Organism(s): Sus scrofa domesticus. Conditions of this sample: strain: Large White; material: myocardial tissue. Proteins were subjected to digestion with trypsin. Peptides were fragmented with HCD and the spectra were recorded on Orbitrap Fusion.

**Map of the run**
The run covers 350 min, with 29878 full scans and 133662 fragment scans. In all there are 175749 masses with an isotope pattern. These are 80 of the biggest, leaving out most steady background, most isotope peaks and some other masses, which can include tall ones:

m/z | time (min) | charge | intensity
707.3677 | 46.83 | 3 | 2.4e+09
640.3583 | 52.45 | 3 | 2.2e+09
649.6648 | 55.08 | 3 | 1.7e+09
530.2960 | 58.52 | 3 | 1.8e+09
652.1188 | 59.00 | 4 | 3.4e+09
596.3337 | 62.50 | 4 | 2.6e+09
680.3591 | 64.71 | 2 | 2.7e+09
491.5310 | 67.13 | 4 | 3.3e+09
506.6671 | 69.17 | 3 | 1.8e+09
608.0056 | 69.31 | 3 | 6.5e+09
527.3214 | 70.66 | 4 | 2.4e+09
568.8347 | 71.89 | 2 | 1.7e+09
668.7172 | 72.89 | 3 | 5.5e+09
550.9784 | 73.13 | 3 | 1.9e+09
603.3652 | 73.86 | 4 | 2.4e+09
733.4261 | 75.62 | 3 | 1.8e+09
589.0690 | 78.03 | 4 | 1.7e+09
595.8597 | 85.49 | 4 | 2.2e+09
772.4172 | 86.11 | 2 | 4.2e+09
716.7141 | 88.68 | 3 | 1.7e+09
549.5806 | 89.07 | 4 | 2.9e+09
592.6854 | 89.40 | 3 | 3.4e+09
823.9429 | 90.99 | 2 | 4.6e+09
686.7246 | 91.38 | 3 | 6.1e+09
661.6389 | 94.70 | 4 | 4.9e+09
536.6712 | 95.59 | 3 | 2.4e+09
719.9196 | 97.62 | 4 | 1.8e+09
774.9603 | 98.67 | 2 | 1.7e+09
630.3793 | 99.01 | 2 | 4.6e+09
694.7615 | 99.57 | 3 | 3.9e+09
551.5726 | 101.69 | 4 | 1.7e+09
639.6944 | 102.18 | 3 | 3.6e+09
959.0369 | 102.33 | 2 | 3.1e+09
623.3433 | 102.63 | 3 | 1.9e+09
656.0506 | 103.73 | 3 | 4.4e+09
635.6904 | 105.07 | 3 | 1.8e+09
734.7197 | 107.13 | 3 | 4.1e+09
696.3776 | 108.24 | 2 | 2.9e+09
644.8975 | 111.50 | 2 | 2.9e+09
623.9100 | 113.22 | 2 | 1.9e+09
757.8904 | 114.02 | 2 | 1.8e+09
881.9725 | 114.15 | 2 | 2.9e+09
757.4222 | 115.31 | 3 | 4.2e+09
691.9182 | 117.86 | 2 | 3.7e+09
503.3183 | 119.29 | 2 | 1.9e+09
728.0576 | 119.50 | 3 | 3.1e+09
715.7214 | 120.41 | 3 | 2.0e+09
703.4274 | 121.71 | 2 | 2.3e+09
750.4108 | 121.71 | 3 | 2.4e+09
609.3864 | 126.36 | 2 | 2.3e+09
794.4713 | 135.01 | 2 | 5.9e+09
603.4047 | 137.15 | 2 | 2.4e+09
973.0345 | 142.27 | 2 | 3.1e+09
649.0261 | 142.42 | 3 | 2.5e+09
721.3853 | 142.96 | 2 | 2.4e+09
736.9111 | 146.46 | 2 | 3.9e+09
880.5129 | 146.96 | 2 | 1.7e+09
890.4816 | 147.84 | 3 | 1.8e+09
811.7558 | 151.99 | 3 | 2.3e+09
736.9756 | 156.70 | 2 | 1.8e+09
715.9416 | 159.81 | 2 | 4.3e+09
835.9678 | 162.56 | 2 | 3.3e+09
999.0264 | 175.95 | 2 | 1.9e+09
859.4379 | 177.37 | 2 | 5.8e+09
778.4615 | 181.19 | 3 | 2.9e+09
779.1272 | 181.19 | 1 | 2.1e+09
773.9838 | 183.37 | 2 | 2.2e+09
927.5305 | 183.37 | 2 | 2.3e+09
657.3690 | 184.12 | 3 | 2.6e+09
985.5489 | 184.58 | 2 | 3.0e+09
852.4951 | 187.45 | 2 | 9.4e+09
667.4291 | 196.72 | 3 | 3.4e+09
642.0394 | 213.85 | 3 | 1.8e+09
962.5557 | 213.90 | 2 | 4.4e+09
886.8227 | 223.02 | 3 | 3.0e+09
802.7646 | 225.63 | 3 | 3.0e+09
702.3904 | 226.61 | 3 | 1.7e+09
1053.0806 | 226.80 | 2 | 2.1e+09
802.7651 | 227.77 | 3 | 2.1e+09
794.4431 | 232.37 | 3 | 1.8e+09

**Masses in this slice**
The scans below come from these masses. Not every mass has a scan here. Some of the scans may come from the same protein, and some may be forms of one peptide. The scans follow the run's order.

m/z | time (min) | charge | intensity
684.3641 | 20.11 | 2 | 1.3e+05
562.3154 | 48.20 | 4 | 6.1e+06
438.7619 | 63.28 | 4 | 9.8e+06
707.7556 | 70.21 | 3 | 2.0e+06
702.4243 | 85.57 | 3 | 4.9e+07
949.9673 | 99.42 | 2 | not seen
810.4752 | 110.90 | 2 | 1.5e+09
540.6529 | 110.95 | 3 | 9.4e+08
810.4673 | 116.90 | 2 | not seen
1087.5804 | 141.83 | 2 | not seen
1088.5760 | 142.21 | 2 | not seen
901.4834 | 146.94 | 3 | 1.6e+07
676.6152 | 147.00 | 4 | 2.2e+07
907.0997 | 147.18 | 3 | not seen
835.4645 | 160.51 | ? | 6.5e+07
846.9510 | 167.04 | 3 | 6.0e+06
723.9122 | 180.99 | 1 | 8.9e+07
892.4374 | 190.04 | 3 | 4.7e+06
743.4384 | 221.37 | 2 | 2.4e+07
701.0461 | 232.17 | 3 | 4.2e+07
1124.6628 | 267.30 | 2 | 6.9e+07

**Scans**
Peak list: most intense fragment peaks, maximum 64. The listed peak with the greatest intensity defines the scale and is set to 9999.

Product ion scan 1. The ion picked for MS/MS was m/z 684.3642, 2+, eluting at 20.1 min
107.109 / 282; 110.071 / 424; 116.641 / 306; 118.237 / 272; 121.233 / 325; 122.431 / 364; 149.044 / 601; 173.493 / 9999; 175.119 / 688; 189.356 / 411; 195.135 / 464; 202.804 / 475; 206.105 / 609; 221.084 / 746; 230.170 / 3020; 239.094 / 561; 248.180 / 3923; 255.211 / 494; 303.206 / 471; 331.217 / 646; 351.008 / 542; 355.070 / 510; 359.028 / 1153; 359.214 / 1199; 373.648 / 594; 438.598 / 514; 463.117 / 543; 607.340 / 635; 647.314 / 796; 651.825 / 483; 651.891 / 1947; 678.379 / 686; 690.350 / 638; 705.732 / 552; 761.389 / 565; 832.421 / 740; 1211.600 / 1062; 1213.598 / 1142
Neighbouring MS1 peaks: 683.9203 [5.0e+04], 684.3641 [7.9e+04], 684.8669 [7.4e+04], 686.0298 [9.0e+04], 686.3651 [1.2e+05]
Best match: [+229.1629]-ETTEAAC[+57.0215]K[+229.1629] (confidence 0.90)
Source protein: Glutathione S-transferase kappa 1 (A0A480THA1)
Identified fragments: 607.340 [y3]; 678.379 [y4]; 359.214 [b1]; 690.350 [b4]; 761.389 [b5]; 832.421 [b6]; 331.217 [a1]; 230.170 [tag ion]

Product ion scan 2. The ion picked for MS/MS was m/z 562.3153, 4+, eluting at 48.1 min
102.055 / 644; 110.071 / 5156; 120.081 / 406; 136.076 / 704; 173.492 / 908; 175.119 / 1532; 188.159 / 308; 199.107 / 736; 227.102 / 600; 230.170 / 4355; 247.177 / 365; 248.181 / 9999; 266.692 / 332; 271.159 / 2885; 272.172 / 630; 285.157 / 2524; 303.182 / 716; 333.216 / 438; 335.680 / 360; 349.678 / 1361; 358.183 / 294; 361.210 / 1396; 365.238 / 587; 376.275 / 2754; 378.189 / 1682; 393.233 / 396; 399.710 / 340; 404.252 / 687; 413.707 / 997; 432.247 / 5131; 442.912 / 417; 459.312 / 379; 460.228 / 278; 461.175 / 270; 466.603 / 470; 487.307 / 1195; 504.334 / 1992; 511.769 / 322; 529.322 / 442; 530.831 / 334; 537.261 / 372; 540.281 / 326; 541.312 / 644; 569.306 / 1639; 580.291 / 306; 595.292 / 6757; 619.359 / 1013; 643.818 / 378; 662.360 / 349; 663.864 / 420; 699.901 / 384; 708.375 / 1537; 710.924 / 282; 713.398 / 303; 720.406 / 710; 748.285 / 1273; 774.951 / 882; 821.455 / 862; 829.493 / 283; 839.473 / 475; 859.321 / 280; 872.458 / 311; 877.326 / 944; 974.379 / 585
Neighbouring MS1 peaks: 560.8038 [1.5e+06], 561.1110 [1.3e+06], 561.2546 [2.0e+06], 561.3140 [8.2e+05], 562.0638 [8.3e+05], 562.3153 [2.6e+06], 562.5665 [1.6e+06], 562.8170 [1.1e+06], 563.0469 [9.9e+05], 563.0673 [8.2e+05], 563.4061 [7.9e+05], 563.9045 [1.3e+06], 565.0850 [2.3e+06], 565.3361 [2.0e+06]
Best match: [+229.1629]-MHAEQIRC[+57.0215]K[+229.1629]SGNK[+229.1629] (confidence 0.85); alternatively other (confidence 0.15)
Source protein: U6 snRNA phosphodiesterase 1 (A0A480Y3L4)
Identified fragments: 376.275 [y1]; 710.924 [y8++]; 774.951 [y9++]; 839.473 [y10++]; 361.210 [b1]; 569.306 [b3]; 285.157 [b3++]; 349.678 [b4++]; 413.707 [b5++]; 333.216 [a1]; 541.312 [a3]; 102.055 [imm E]; 110.071 [imm H]; 230.170 [tag ion]

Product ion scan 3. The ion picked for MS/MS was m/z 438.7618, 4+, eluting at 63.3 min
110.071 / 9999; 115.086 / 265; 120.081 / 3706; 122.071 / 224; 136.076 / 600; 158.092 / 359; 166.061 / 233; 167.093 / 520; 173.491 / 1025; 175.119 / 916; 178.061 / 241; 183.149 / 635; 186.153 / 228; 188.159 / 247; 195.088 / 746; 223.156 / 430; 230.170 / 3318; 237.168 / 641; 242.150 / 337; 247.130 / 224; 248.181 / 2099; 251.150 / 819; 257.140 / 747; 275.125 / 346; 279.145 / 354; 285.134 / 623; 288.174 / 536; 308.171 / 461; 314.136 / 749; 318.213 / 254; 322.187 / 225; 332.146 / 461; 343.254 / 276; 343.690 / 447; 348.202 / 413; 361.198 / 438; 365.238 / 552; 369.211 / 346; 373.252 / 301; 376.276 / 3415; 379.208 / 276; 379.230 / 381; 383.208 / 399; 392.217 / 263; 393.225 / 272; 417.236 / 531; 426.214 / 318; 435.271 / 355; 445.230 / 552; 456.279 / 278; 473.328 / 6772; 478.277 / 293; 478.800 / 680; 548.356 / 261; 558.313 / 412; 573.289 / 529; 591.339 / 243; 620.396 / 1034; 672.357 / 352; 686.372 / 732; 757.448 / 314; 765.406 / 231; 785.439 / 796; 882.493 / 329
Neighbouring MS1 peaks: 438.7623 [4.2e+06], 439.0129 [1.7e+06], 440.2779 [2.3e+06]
Best match: LGHHLQVPIHFPK[+229.1629] (confidence 0.99)
Source protein: Glutathione S-transferase kappa 1 (A0A480THA1)
Identified fragments: 376.276 [y1]; 473.328 [y2]; 237.168 [y2++]; 620.396 [y3]; 757.448 [y4]; 379.230 [y4++]; 308.171 [b3]; 445.230 [b4]; 558.313 [b5]; 686.372 [b6]; 343.690 [b6++]; 785.439 [b7]; 393.225 [b7++]; 882.493 [b8]; 417.236 [a4]; 167.093 [internal GH-CO]; 195.088 [internal GH]; 223.156 [internal HL-CO]; 242.150 [internal LQ]; 247.130 [internal HH-CO]; 251.150 [internal HL]; 257.140 [internal HF-CO]; 275.125 [internal HH]; 285.134 [internal HF]; 332.146 [internal GHH]; 348.202 [internal PIH]; 379.208 [internal HLQ]; 478.277 [internal HLQV]; 110.071 [imm H]; 120.081 [imm F]; 230.170 [tag ion]

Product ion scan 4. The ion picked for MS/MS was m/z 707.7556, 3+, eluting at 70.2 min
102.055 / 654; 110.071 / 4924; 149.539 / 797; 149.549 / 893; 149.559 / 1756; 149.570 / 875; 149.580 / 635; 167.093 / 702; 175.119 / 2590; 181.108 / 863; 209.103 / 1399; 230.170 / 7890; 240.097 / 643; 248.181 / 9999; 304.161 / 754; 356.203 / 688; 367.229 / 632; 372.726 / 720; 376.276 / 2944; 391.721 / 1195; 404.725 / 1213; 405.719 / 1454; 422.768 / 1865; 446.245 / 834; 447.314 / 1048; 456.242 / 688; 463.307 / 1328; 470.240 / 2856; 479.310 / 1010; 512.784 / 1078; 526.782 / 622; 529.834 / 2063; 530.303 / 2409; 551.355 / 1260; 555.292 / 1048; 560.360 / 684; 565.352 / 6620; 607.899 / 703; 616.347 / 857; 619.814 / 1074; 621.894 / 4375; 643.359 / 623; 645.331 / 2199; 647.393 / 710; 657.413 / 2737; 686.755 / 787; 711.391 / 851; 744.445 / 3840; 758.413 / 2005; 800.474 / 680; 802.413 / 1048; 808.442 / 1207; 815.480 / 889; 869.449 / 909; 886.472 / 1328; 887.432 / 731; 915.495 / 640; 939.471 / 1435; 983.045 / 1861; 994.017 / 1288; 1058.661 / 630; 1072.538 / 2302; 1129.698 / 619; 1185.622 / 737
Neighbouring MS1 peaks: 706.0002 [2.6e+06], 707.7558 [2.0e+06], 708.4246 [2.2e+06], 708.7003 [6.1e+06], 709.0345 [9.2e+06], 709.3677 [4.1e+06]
Best match: [+229.1629]-QK[+229.1629]EITALAPSTM[+15.9949]K[+229.1629] (confidence 0.99)
Source protein: Actin, alpha skeletal muscle (ACTA1, P68137) (or a close relative)
Identified fragments: 376.276 [y1]; 711.391 [y4]; 356.203 [y4++]; 808.442 [y5]; 404.725 [y5++]; 422.768 [b3++]; 479.310 [b4++]; 1058.661 [b5]; 529.834 [b5++]; 1129.698 [b6]; 565.352 [b6++]; 621.894 [b7++]; 657.413 [b8++]; 560.360 [y3-CH4SO]; 647.393 [y4-CH4SO]; 744.445 [y5-CH4SO]; 372.726 [y5-CH4SO++]; 815.480 [y6-CH4SO]; 102.055 [imm E]; 230.170 [tag ion]

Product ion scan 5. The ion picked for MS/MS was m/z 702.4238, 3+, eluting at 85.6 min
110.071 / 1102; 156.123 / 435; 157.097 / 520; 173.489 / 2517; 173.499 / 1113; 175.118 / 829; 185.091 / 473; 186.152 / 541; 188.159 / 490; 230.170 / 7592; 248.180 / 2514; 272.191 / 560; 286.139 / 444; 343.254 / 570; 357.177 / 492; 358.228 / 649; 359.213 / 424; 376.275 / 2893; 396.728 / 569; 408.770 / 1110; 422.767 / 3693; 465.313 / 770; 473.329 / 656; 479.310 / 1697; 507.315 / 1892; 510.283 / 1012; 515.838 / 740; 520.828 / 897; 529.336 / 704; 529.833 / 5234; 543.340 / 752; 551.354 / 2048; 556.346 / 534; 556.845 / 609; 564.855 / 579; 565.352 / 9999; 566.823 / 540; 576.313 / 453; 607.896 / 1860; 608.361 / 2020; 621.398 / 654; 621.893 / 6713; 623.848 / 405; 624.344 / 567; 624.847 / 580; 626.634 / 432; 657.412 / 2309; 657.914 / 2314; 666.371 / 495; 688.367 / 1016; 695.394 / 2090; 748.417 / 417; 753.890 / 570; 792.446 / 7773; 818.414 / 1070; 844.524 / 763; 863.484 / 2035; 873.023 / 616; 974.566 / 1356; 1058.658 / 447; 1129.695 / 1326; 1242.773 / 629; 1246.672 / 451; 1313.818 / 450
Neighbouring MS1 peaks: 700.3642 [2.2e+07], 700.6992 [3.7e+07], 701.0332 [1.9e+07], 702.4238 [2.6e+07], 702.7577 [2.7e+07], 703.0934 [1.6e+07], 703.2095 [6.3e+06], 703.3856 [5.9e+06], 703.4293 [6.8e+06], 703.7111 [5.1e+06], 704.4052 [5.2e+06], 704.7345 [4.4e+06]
Relative to scan 4, this peptide measures about 16.00 Da lighter. Shared peaks include that scan's b4++, b5, b5++, b6, b6++, b7++, b8++ and y1. Shifted by that mass, divided by the ion's charge: scan 4's y4 to 695.394, y5 to 792.446, y5++ to 396.728.
Best match: [+229.1629]-QK[+229.1629]EITALAPSTMK[+229.1629] (confidence 0.99)
Source protein: Actin, alpha skeletal muscle (ACTA1, P68137) (or a close relative)
Identified fragments: 376.275 [y1]; 507.315 [y2]; 608.361 [y3]; 695.394 [y4]; 792.446 [y5]; 396.728 [y5++]; 863.484 [y6]; 358.228 [b1]; 844.524 [b3]; 422.767 [b3++]; 479.310 [b4++]; 1058.658 [b5]; 529.833 [b5++]; 1129.695 [b6]; 565.352 [b6++]; 1242.773 [b7]; 621.893 [b7++]; 1313.818 [b8]; 657.412 [b8++]; 520.828 [b5-H2O++]; 556.346 [b6-H2O++]; 157.097 [internal PS-CO]; 185.091 [internal PS]; 286.139 [internal PST]; 357.177 [internal APST]; 230.170 [tag ion]; 556.845 [b6-H2O++ isotope]; 657.914 [b8++ isotope]

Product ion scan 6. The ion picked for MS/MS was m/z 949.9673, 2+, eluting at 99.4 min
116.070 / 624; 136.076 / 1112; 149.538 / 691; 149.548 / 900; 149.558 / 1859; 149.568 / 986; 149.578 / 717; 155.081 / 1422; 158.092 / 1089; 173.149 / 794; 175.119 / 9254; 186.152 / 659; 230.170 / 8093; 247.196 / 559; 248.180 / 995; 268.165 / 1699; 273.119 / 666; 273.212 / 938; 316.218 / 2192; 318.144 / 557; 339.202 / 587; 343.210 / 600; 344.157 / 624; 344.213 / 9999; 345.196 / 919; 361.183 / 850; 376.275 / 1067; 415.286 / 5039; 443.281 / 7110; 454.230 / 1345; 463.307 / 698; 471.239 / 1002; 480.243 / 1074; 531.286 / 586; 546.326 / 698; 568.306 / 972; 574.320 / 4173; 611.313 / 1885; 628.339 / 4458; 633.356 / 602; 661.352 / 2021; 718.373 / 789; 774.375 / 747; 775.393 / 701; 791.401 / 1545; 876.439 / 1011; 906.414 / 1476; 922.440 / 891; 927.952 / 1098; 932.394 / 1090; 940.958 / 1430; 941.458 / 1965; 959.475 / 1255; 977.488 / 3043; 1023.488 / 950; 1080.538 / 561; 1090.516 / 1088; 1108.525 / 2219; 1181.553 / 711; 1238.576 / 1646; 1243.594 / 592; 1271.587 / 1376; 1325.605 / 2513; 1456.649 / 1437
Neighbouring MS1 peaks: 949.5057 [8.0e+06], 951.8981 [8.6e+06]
Best match: [+229.1629]-NVMSGGTTMYPGIADR (confidence 0.99)
Source protein: Actin, alpha skeletal muscle (ACTA1, P68137)
Identified fragments: 175.119 [y1]; 361.183 [y3]; 531.286 [y5]; 628.339 [y6]; 791.401 [y7]; 922.440 [y8]; 1023.488 [y9]; 1181.553 [y11]; 1238.576 [y12]; 1325.605 [y13]; 1456.649 [y14]; 344.213 [b1]; 443.281 [b2]; 574.320 [b3]; 661.352 [b4]; 718.373 [b5]; 775.393 [b6]; 876.439 [b7]; 977.488 [b8]; 1108.525 [b9]; 1271.587 [b10]; 158.092 [y1-NH3]; 273.119 [y2-NH3]; 344.157 [y3-NH3]; 611.313 [y6-NH3]; 774.375 [y7-NH3]; 959.475 [b8-H2O]; 1090.516 [b9-H2O]; 316.218 [a1]; 415.286 [a2]; 546.326 [a3]; 633.356 [a4]; 1080.538 [a9]; 1243.594 [a10]; 940.958 [parent-H2O++]; 941.458 [parent-NH3++]; 155.081 [internal PG]; 268.165 [internal PGI]; 318.144 [internal VMS]; 339.202 [internal PGIA]; 454.230 [internal PGIAD]; 136.076 [imm Y]; 230.170 [tag ion]

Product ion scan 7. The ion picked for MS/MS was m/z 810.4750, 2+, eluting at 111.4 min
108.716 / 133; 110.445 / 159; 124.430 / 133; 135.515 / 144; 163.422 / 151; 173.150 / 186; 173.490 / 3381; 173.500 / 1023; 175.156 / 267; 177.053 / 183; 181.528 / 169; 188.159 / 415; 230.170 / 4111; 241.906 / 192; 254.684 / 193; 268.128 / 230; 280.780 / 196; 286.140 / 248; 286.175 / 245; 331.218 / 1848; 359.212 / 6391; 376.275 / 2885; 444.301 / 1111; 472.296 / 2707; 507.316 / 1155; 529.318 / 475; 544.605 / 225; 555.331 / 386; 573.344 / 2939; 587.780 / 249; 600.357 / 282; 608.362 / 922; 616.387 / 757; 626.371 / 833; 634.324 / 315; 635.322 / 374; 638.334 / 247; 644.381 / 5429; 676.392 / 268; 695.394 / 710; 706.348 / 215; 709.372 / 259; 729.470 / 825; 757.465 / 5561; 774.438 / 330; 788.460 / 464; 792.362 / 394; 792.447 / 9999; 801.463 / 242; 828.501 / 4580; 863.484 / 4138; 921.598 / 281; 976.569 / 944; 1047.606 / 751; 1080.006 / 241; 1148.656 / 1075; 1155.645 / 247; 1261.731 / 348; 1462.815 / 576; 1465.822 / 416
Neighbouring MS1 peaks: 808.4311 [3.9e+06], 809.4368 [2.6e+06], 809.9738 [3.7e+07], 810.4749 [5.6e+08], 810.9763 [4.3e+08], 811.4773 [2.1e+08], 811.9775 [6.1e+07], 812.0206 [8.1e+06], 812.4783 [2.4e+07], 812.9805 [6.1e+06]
Against scan 5, this peptide measures about 485.31 Da lighter. Shared peaks include scan 5's y1, y2, y3, y4, y5 and y6. Shifted by that mass: that scan's b3 to 359.212 (b1 here), b5 to 573.344 (b3 here), b6 to 644.381 (b4 here), b7 to 757.465 (b5 here), b8 to 828.501 (b6 here).
Best match: [+229.1629]-EITALAPSTMK[+229.1629] (confidence 0.85); alternatively [+229.1629]-ELTALAPSTMK[+229.1629] (confidence 0.15)
The sequence fits with Ile and with Leu.
Source protein: Actin, alpha skeletal muscle (ACTA1, P68137) (or a close relative)
Identified fragments for the leading candidate: 376.275 [y1]; 507.316 [y2]; 608.362 [y3]; 695.394 [y4]; 792.447 [y5]; 863.484 [y6]; 976.569 [y7]; 1047.606 [y8]; 1148.656 [y9]; 1261.731 [y10]; 359.212 [b1]; 472.296 [b2]; 573.344 [b3]; 644.381 [b4]; 757.465 [b5]; 828.501 [b6]; 774.438 [y5-H2O]; 555.331 [b3-H2O]; 626.371 [b4-H2O]; 331.218 [a1]; 444.301 [a2]; 616.387 [a4]; 729.470 [a5]; 801.463 [parent-H2O++]; 268.128 [internal PST-H2O]; 286.140 [internal PST]; 286.175 [internal ITA]; 230.170 [tag ion]

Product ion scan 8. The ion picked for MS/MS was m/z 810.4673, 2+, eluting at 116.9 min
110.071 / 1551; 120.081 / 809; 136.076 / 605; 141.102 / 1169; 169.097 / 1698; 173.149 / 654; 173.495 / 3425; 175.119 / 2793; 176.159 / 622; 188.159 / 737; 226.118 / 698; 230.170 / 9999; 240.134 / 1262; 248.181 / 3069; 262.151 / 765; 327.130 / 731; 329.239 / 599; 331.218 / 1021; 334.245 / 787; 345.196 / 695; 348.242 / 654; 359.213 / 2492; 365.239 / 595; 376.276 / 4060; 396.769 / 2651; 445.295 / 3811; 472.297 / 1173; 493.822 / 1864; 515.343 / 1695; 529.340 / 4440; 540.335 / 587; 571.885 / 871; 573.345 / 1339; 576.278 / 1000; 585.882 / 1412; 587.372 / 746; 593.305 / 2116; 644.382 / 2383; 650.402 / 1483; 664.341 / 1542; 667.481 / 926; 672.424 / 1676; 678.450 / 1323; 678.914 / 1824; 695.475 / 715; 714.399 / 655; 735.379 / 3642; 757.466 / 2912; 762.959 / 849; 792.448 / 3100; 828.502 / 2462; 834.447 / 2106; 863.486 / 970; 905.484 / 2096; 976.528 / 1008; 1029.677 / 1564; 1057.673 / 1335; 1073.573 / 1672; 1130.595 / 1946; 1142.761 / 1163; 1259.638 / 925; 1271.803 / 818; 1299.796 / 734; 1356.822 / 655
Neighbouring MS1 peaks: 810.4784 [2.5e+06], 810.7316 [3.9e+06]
The same precursor as scan 7, but 6 min later. Recurring here: scan 7's b2, b3, b4, b5, b6, y1, y5 and y6.
Best match: [+229.1629]-EITALAPSTMK[+229.1629] (confidence 0.60); alternatively [+229.1629]-ELTALAPSTMK[+229.1629] (confidence 0.30)
The sequence fits with Ile and with Leu.
Source protein: Actin, alpha skeletal muscle (ACTA1, P68137) (or a close relative)
Identified fragments for the leading candidate: 376.276 [y1]; 792.448 [y5]; 863.486 [y6]; 359.213 [b1]; 472.297 [b2]; 573.345 [b3]; 644.382 [b4]; 757.466 [b5]; 828.502 [b6]; 331.218 [a1]; 230.170 [tag ion]

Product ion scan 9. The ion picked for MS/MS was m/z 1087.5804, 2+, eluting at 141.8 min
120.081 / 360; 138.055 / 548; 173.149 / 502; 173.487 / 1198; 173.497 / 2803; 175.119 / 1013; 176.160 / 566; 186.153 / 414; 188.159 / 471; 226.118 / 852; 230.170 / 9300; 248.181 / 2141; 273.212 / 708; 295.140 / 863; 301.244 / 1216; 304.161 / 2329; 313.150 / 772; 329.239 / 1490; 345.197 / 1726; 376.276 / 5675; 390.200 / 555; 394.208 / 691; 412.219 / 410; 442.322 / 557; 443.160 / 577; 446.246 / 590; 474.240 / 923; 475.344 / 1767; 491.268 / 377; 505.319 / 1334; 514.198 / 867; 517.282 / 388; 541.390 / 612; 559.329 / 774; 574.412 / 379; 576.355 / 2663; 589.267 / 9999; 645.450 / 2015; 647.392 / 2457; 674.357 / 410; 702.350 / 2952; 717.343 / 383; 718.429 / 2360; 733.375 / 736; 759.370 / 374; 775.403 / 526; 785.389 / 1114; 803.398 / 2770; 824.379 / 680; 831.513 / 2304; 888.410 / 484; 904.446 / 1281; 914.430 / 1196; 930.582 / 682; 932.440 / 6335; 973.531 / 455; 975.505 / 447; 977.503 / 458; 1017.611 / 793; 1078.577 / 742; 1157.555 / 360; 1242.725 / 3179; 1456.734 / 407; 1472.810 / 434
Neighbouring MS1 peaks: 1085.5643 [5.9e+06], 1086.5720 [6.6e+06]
Best match: [+229.1629]-DEDITEPQSVLAAAEK[+229.1629] (confidence 0.99)
Source protein: a variant or close relative of Glutathione S-transferase kappa 1 (A0A480THA1)
Identified fragments: 376.276 [y1]; 505.319 [y2]; 576.355 [y3]; 647.392 [y4]; 718.429 [y5]; 831.513 [y6]; 930.582 [y7]; 1017.611 [y8]; 1242.725 [y10]; 1472.810 [y12]; 345.197 [b1]; 474.240 [b2]; 589.267 [b3]; 702.350 [b4]; 803.398 [b5]; 932.440 [b6]; 1157.555 [b8]; 1456.734 [b11]; 559.329 [y3-NH3]; 785.389 [b5-H2O]; 914.430 [b6-H2O]; 446.246 [a2]; 674.357 [a4]; 775.403 [a5]; 904.446 [a6]; 1078.577 [parent-H2O++]; 226.118 [internal PQ]; 295.140 [internal PQS-H2O]; 313.150 [internal PQS]; 412.219 [internal PQSV]; 230.170 [tag ion]

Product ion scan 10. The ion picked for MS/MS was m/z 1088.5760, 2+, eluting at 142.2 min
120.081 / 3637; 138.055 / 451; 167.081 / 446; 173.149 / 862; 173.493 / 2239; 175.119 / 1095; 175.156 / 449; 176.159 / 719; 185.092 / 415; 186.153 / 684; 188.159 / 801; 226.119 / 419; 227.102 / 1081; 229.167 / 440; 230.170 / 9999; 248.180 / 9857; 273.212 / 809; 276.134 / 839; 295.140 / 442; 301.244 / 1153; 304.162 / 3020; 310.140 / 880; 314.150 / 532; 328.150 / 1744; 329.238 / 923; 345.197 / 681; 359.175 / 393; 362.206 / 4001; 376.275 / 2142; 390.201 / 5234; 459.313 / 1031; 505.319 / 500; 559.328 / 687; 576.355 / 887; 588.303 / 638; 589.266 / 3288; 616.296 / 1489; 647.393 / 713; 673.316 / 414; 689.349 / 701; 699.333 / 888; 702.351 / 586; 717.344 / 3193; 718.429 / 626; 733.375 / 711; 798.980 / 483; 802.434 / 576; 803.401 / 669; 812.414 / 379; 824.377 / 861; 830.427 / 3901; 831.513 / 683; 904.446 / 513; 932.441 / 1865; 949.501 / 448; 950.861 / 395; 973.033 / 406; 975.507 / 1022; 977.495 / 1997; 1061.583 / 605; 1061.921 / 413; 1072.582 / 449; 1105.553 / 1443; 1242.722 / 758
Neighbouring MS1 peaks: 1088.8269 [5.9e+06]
Best match: [+229.1629]-DEDITEPQSVLAAAEK[+229.1629] isolated at M+2 (confidence 0.55); alternatively [+229.1629]-DEDITEPQ[+0.9840]SVLAAAEK[+229.1629] isolated at M+1 (confidence 0.35)
The 1 Da shift has two readings: isotope or deamidation.
Source protein: a variant or close relative of Glutathione S-transferase kappa 1 (A0A480THA1)
Identified fragments for the leading candidate: 376.275 [y1]; 505.319 [y2]; 576.355 [y3]; 647.393 [y4]; 718.429 [y5]; 831.513 [y6]; 1242.722 [y10]; 345.197 [b1]; 589.266 [b3]; 702.351 [b4]; 803.401 [b5]; 932.441 [b6]; 559.328 [y3-NH3]; 904.446 [a6]; 230.170 [tag ion]

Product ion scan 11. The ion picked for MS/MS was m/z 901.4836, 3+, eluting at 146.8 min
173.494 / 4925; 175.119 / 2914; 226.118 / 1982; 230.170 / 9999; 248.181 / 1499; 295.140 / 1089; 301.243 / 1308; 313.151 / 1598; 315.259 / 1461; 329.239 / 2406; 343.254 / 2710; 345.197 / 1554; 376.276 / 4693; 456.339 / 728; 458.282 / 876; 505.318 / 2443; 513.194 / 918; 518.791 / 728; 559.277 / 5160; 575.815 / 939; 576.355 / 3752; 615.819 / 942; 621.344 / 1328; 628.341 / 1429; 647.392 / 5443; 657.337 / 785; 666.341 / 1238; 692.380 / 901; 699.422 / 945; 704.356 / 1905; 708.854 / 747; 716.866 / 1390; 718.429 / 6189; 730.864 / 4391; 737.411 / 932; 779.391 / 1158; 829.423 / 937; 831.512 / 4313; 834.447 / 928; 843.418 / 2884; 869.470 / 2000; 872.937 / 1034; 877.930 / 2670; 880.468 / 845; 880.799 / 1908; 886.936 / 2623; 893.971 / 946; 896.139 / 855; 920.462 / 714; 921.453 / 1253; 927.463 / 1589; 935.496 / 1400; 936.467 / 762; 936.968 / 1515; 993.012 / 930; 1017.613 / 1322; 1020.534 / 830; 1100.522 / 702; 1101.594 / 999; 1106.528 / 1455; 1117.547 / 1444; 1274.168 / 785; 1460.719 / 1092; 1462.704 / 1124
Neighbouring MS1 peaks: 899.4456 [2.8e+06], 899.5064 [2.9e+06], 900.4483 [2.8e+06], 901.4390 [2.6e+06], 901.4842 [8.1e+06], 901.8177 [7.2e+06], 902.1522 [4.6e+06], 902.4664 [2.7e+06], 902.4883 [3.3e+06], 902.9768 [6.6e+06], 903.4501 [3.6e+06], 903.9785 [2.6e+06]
Relative to scan 9, this peptide measures about 528.28 Da heavier. Shared peaks include scan 9's y1, y2, y3, y4, y5, y6 and y8. Shifted by that mass: scan 9's b3 to 1117.547 (b7 here), b6 to 1460.719 (b10 here).
Best match: [+229.1629]-VWSRDEDITEPQSVLAAAEK[+229.1629] (confidence 0.99)
Source protein: a variant or close relative of Glutathione S-transferase kappa 1 (A0A480THA1)
Identified fragments: 376.276 [y1]; 505.318 [y2]; 576.355 [y3]; 647.392 [y4]; 718.429 [y5]; 831.512 [y6]; 1017.613 [y8]; 329.239 [b1]; 1117.547 [b7]; 559.277 [b7++]; 615.819 [b8++]; 666.341 [b9++]; 1460.719 [b10]; 730.864 [b10++]; 779.391 [b11++]; 843.418 [b12++]; 886.936 [b13++]; 936.467 [b14++]; 993.012 [b15++]; 1100.522 [b7-NH3]; 657.337 [b9-H2O++]; 877.930 [b13-H2O++]; 927.463 [b14-H2O++]; 301.243 [a1]; 226.118 [internal PQ]; 295.140 [internal PQS-H2O]; 313.151 [internal PQS]; 230.170 [tag ion]; 936.968 [b14++ isotope]

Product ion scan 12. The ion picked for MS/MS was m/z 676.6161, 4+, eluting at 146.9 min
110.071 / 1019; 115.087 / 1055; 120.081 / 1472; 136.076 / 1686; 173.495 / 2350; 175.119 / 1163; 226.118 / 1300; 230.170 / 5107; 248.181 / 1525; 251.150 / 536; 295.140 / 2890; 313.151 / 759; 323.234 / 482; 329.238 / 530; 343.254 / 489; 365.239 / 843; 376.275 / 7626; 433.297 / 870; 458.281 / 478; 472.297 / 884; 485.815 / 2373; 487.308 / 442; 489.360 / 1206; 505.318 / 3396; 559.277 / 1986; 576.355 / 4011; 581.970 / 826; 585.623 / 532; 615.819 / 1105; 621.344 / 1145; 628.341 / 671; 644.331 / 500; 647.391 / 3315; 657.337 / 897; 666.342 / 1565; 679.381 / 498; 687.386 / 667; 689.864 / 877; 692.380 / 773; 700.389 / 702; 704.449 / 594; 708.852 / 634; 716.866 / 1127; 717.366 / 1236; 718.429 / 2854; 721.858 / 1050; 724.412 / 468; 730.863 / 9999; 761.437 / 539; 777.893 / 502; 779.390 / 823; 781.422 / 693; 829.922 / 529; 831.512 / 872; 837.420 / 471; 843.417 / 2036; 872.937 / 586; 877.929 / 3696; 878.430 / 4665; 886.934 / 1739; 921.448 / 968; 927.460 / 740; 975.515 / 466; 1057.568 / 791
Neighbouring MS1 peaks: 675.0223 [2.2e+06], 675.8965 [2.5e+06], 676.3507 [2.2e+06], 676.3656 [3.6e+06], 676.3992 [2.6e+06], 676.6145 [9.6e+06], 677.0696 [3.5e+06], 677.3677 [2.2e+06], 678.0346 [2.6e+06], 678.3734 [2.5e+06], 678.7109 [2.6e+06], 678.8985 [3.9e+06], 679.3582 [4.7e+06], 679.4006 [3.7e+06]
Best match: [+229.1629]-VWSRDEDITEPQSVLAAAEK[+229.1629] isolated at M+1 (confidence 0.99)
Source protein: a variant or close relative of Glutathione S-transferase kappa 1 (A0A480THA1)
Identified fragments: 376.275 [y1]; 505.318 [y2]; 576.355 [y3]; 647.391 [y4]; 718.429 [y5]; 831.512 [y6]; 329.238 [b1]; 559.277 [b7++]; 615.819 [b8++]; 666.342 [b9++]; 730.863 [b10++]; 779.390 [b11++]; 843.417 [b12++]; 886.934 [b13++]; 487.308 [y2-H2O]; 657.337 [b9-H2O++]; 721.858 [b10-H2O++]; 877.929 [b13-H2O++]; 927.460 [b14-H2O++]; 226.118 [internal PQ]; 295.140 [internal PQS-H2O]; 313.151 [internal PQS]; 230.170 [tag ion]; 878.430 [b13-H2O++ isotope]

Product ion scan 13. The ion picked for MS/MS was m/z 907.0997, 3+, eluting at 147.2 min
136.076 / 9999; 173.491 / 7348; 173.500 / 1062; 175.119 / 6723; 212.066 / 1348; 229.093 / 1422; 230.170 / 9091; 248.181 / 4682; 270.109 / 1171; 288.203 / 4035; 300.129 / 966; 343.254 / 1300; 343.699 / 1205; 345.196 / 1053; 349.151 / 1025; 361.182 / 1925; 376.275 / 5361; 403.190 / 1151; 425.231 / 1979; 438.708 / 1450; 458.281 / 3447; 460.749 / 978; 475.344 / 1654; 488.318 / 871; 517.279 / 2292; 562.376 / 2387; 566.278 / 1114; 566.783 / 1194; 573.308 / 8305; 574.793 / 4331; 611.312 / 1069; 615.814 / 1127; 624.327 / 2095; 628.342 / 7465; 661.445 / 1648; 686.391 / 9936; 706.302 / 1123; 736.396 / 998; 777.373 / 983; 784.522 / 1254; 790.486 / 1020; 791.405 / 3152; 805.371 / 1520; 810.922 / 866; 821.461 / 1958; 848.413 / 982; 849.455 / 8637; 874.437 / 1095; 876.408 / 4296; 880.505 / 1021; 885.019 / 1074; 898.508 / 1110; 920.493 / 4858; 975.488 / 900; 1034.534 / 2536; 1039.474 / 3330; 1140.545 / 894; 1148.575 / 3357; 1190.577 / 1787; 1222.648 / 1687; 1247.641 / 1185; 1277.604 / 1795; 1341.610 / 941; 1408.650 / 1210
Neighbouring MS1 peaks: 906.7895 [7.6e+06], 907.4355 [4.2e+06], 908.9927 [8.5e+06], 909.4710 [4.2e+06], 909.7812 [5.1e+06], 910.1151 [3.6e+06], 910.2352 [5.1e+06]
Compared with scan 6, the neutral mass is about 820.36 Da heavier. The peaks in common include scan 6's y1, y3, y6 and y7.
Best match: [+229.1629]-K[+100.0160]DLYANNVMSGGTTM[+15.9949]YPGIADR (confidence 0.90)
Source protein: Actin, alpha skeletal muscle (ACTA1, P68137)
Identified fragments: 175.119 [y1]; 361.182 [y3]; 628.342 [y6]; 791.405 [y7]; 1341.610 [y13]; 458.281 [b1]; 573.308 [b2]; 686.391 [b3]; 343.699 [b3++]; 849.455 [b4]; 425.231 [b4++]; 920.493 [b5]; 460.749 [b5++]; 1034.534 [b6]; 1148.575 [b7]; 574.793 [b7++]; 1247.641 [b8]; 624.327 [b8++]; 611.312 [y6-NH3]; 874.437 [y8-CH4SO]; 975.488 [y9-CH4SO]; 1190.577 [y12-CH4SO]; 1277.604 [y13-CH4SO]; 1408.650 [y14-CH4SO]; 566.278 [b7-NH3++]; 615.814 [b8-NH3++]; 821.461 [a4]; 229.093 [internal NN]; 300.129 [internal ANN]; 349.151 [internal YAN]; 136.076 [imm Y]; 230.170 [tag ion]; 566.783 [b7-NH3++ isotope]

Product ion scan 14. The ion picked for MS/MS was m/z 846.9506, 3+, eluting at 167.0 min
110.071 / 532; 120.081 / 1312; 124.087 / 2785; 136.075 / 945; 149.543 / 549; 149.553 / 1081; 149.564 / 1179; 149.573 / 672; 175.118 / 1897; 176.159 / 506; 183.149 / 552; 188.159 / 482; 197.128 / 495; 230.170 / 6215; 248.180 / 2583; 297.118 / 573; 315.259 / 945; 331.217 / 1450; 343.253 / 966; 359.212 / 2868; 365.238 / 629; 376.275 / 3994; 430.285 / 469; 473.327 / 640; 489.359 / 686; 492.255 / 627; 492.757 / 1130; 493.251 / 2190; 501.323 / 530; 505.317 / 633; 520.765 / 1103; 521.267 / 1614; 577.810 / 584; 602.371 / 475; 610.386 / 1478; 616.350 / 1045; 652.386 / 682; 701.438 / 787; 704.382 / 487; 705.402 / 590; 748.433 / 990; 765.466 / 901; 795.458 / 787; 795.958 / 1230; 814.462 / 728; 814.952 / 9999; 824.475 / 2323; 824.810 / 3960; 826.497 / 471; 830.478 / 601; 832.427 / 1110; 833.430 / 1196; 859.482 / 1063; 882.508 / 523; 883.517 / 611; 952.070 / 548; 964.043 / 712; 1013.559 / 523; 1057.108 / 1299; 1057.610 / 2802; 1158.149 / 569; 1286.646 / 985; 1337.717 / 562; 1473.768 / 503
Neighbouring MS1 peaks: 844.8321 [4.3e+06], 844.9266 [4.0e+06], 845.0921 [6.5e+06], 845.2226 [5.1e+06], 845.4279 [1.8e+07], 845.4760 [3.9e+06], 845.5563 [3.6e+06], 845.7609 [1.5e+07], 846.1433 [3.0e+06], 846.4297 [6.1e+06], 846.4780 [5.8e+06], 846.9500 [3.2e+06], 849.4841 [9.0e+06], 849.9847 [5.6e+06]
Best match: none found

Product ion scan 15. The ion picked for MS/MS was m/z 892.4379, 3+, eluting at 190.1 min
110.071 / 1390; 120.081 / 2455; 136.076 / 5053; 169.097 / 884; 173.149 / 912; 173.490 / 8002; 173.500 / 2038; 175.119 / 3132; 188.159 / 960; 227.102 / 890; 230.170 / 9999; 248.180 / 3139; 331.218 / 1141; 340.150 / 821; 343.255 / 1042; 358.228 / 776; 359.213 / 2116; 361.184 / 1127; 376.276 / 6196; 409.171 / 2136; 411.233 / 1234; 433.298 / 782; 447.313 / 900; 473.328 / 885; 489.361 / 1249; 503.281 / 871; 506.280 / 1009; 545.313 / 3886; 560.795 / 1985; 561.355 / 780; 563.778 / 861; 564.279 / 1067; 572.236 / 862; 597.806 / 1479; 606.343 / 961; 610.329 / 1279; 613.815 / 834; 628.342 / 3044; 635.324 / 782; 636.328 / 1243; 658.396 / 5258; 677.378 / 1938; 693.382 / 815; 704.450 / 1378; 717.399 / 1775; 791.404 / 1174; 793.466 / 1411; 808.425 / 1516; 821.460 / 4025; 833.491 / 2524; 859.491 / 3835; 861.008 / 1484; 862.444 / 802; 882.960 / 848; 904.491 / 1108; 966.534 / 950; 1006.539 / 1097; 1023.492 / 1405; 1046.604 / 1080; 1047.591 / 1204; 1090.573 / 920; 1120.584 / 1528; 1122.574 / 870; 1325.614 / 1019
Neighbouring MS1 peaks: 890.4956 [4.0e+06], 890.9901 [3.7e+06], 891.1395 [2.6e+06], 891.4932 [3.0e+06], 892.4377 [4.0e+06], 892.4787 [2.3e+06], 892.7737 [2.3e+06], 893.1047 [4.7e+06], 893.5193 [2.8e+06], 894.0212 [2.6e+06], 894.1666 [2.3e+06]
Compared with scan 6, the neutral mass is about 776.37 Da heavier. The peaks in common include that scan's y1, y3, y6, y7, y9 and y13. Moved by the same mass: that scan's b1 to 1120.584 (b7 here).
Best match: [+229.1629]-K[+72.0211]DLYANNVMSGGTTMYPGIADR (confidence 0.75); alternatively other (confidence 0.25)
Source protein: Actin, alpha skeletal muscle (ACTA1, P68137), if the peptide is right
Identified fragments: 175.119 [y1]; 361.184 [y3]; 628.342 [y6]; 791.404 [y7]; 1023.492 [y9]; 1325.614 [y13]; 545.313 [b2]; 658.396 [b3]; 821.460 [b4]; 411.233 [b4++]; 1006.539 [b6]; 1120.584 [b7]; 560.795 [b7++]; 610.329 [b8++]; 793.466 [a4]; 136.076 [imm Y]; 230.170 [tag ion]

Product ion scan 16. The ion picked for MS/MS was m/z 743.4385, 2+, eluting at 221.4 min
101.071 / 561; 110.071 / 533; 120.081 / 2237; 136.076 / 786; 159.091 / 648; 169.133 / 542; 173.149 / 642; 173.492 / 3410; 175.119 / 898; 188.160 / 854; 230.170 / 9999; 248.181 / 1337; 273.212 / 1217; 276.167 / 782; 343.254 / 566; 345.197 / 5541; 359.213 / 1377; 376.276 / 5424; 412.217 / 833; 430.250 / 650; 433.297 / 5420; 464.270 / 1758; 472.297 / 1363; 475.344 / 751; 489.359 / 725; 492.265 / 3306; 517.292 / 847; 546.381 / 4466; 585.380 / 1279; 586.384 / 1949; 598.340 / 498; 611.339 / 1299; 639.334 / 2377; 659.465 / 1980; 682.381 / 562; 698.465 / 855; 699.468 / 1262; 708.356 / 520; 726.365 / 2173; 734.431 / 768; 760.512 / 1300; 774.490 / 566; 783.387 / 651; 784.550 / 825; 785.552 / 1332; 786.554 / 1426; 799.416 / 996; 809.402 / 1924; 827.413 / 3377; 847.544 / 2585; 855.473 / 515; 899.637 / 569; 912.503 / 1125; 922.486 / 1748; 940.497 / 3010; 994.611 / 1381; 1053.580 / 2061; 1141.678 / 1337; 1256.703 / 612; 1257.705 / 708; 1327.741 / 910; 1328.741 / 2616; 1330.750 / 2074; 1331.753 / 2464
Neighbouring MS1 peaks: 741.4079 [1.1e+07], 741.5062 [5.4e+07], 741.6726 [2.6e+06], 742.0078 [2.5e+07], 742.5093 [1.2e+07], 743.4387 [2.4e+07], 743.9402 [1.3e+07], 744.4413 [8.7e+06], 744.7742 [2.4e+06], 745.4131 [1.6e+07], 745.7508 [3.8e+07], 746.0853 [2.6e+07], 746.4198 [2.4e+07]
Best match: [+229.1629]-DFFSTILGK[+229.1629] (confidence 0.99)
Source protein: Glutathione S-transferase kappa 1 (A0A480THA1)
Identified fragments: 376.276 [y1]; 433.297 [y2]; 546.381 [y3]; 659.465 [y4]; 760.512 [y5]; 847.544 [y6]; 994.611 [y7]; 1141.678 [y8]; 345.197 [b1]; 492.265 [b2]; 639.334 [b3]; 726.365 [b4]; 827.413 [b5]; 940.497 [b6]; 1053.580 [b7]; 708.356 [b4-H2O]; 809.402 [b5-H2O]; 922.486 [b6-H2O]; 464.270 [a2]; 611.339 [a3]; 799.416 [a5]; 912.503 [a6]; 734.431 [parent-H2O++]; 120.081 [imm F]; 230.170 [tag ion]

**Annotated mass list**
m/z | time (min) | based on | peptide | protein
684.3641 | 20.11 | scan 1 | [+229.1629]-ETTEAAC[+57.0215]K[+229.1629] | Glutathione S-transferase kappa 1 (A0A480THA1)
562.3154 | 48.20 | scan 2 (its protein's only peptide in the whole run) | [+229.1629]-MHAEQIRC[+57.0215]K[+229.1629]SGNK[+229.1629] | U6 snRNA phosphodiesterase 1 (A0A480Y3L4) (rests on one peptide)
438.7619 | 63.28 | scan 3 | LGHHLQVPIHFPK[+229.1629] | Glutathione S-transferase kappa 1 (A0A480THA1)
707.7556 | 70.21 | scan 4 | [+229.1629]-QK[+229.1629]EITALAPSTM[+15.9949]K[+229.1629] | ACTA1 (or a close relative)
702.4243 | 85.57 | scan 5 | [+229.1629]-QK[+229.1629]EITALAPSTMK[+229.1629] | ACTA1 (or a close relative)
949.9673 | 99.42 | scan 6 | [+229.1629]-NVMSGGTTMYPGIADR | ACTA1
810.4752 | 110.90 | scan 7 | [+229.1629]-EITALAPSTMK[+229.1629] | ACTA1 (or a close relative)
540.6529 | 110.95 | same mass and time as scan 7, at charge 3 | [+229.1629]-EITALAPSTMK[+229.1629] | ACTA1 (or a close relative)
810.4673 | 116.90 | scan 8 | [+229.1629]-EITALAPSTMK[+229.1629] (I or L uncertain) | ACTA1 (or a close relative)
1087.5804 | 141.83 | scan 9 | [+229.1629]-DEDITEPQSVLAAAEK[+229.1629] | a variant or close relative of Glutathione S-transferase kappa 1 (A0A480THA1)
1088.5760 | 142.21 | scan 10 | [+229.1629]-DEDITEPQSVLAAAEK[+229.1629] isolated at M+2 (uncertain) | a variant or close relative of Glutathione S-transferase kappa 1 (A0A480THA1)
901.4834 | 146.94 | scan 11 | [+229.1629]-VWSRDEDITEPQSVLAAAEK[+229.1629] | a variant or close relative of Glutathione S-transferase kappa 1 (A0A480THA1)
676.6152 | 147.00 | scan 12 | [+229.1629]-VWSRDEDITEPQSVLAAAEK[+229.1629] isolated at M+1 | a variant or close relative of Glutathione S-transferase kappa 1 (A0A480THA1)
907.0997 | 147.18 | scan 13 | [+229.1629]-K[+100.0160]DLYANNVMSGGTTM[+15.9949]YPGIADR | ACTA1
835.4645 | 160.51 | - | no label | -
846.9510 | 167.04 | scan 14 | no label | -
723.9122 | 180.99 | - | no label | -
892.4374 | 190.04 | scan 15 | [+229.1629]-K[+72.0211]DLYANNVMSGGTTMYPGIADR (uncertain) | ACTA1, if the peptide is right
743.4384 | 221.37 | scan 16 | [+229.1629]-DFFSTILGK[+229.1629] | Glutathione S-transferase kappa 1 (A0A480THA1)
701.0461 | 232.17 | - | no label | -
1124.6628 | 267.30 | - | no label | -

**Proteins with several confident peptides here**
- Scans 1, 3, 9, 10, 11, 12 and 16: 5 peptides of Glutathione S-transferase kappa 1 (A0A480THA1) or of its close relatives.
- Scans 4, 5, 6, 7, 8 and 13: 4 peptides of Actin, alpha skeletal muscle (ACTA1, P68137). These scans cover residues 293-314 and 316-328 of its 377 residues. 2 of the peptides could also come from a close relative. Scan 15 may belong here too.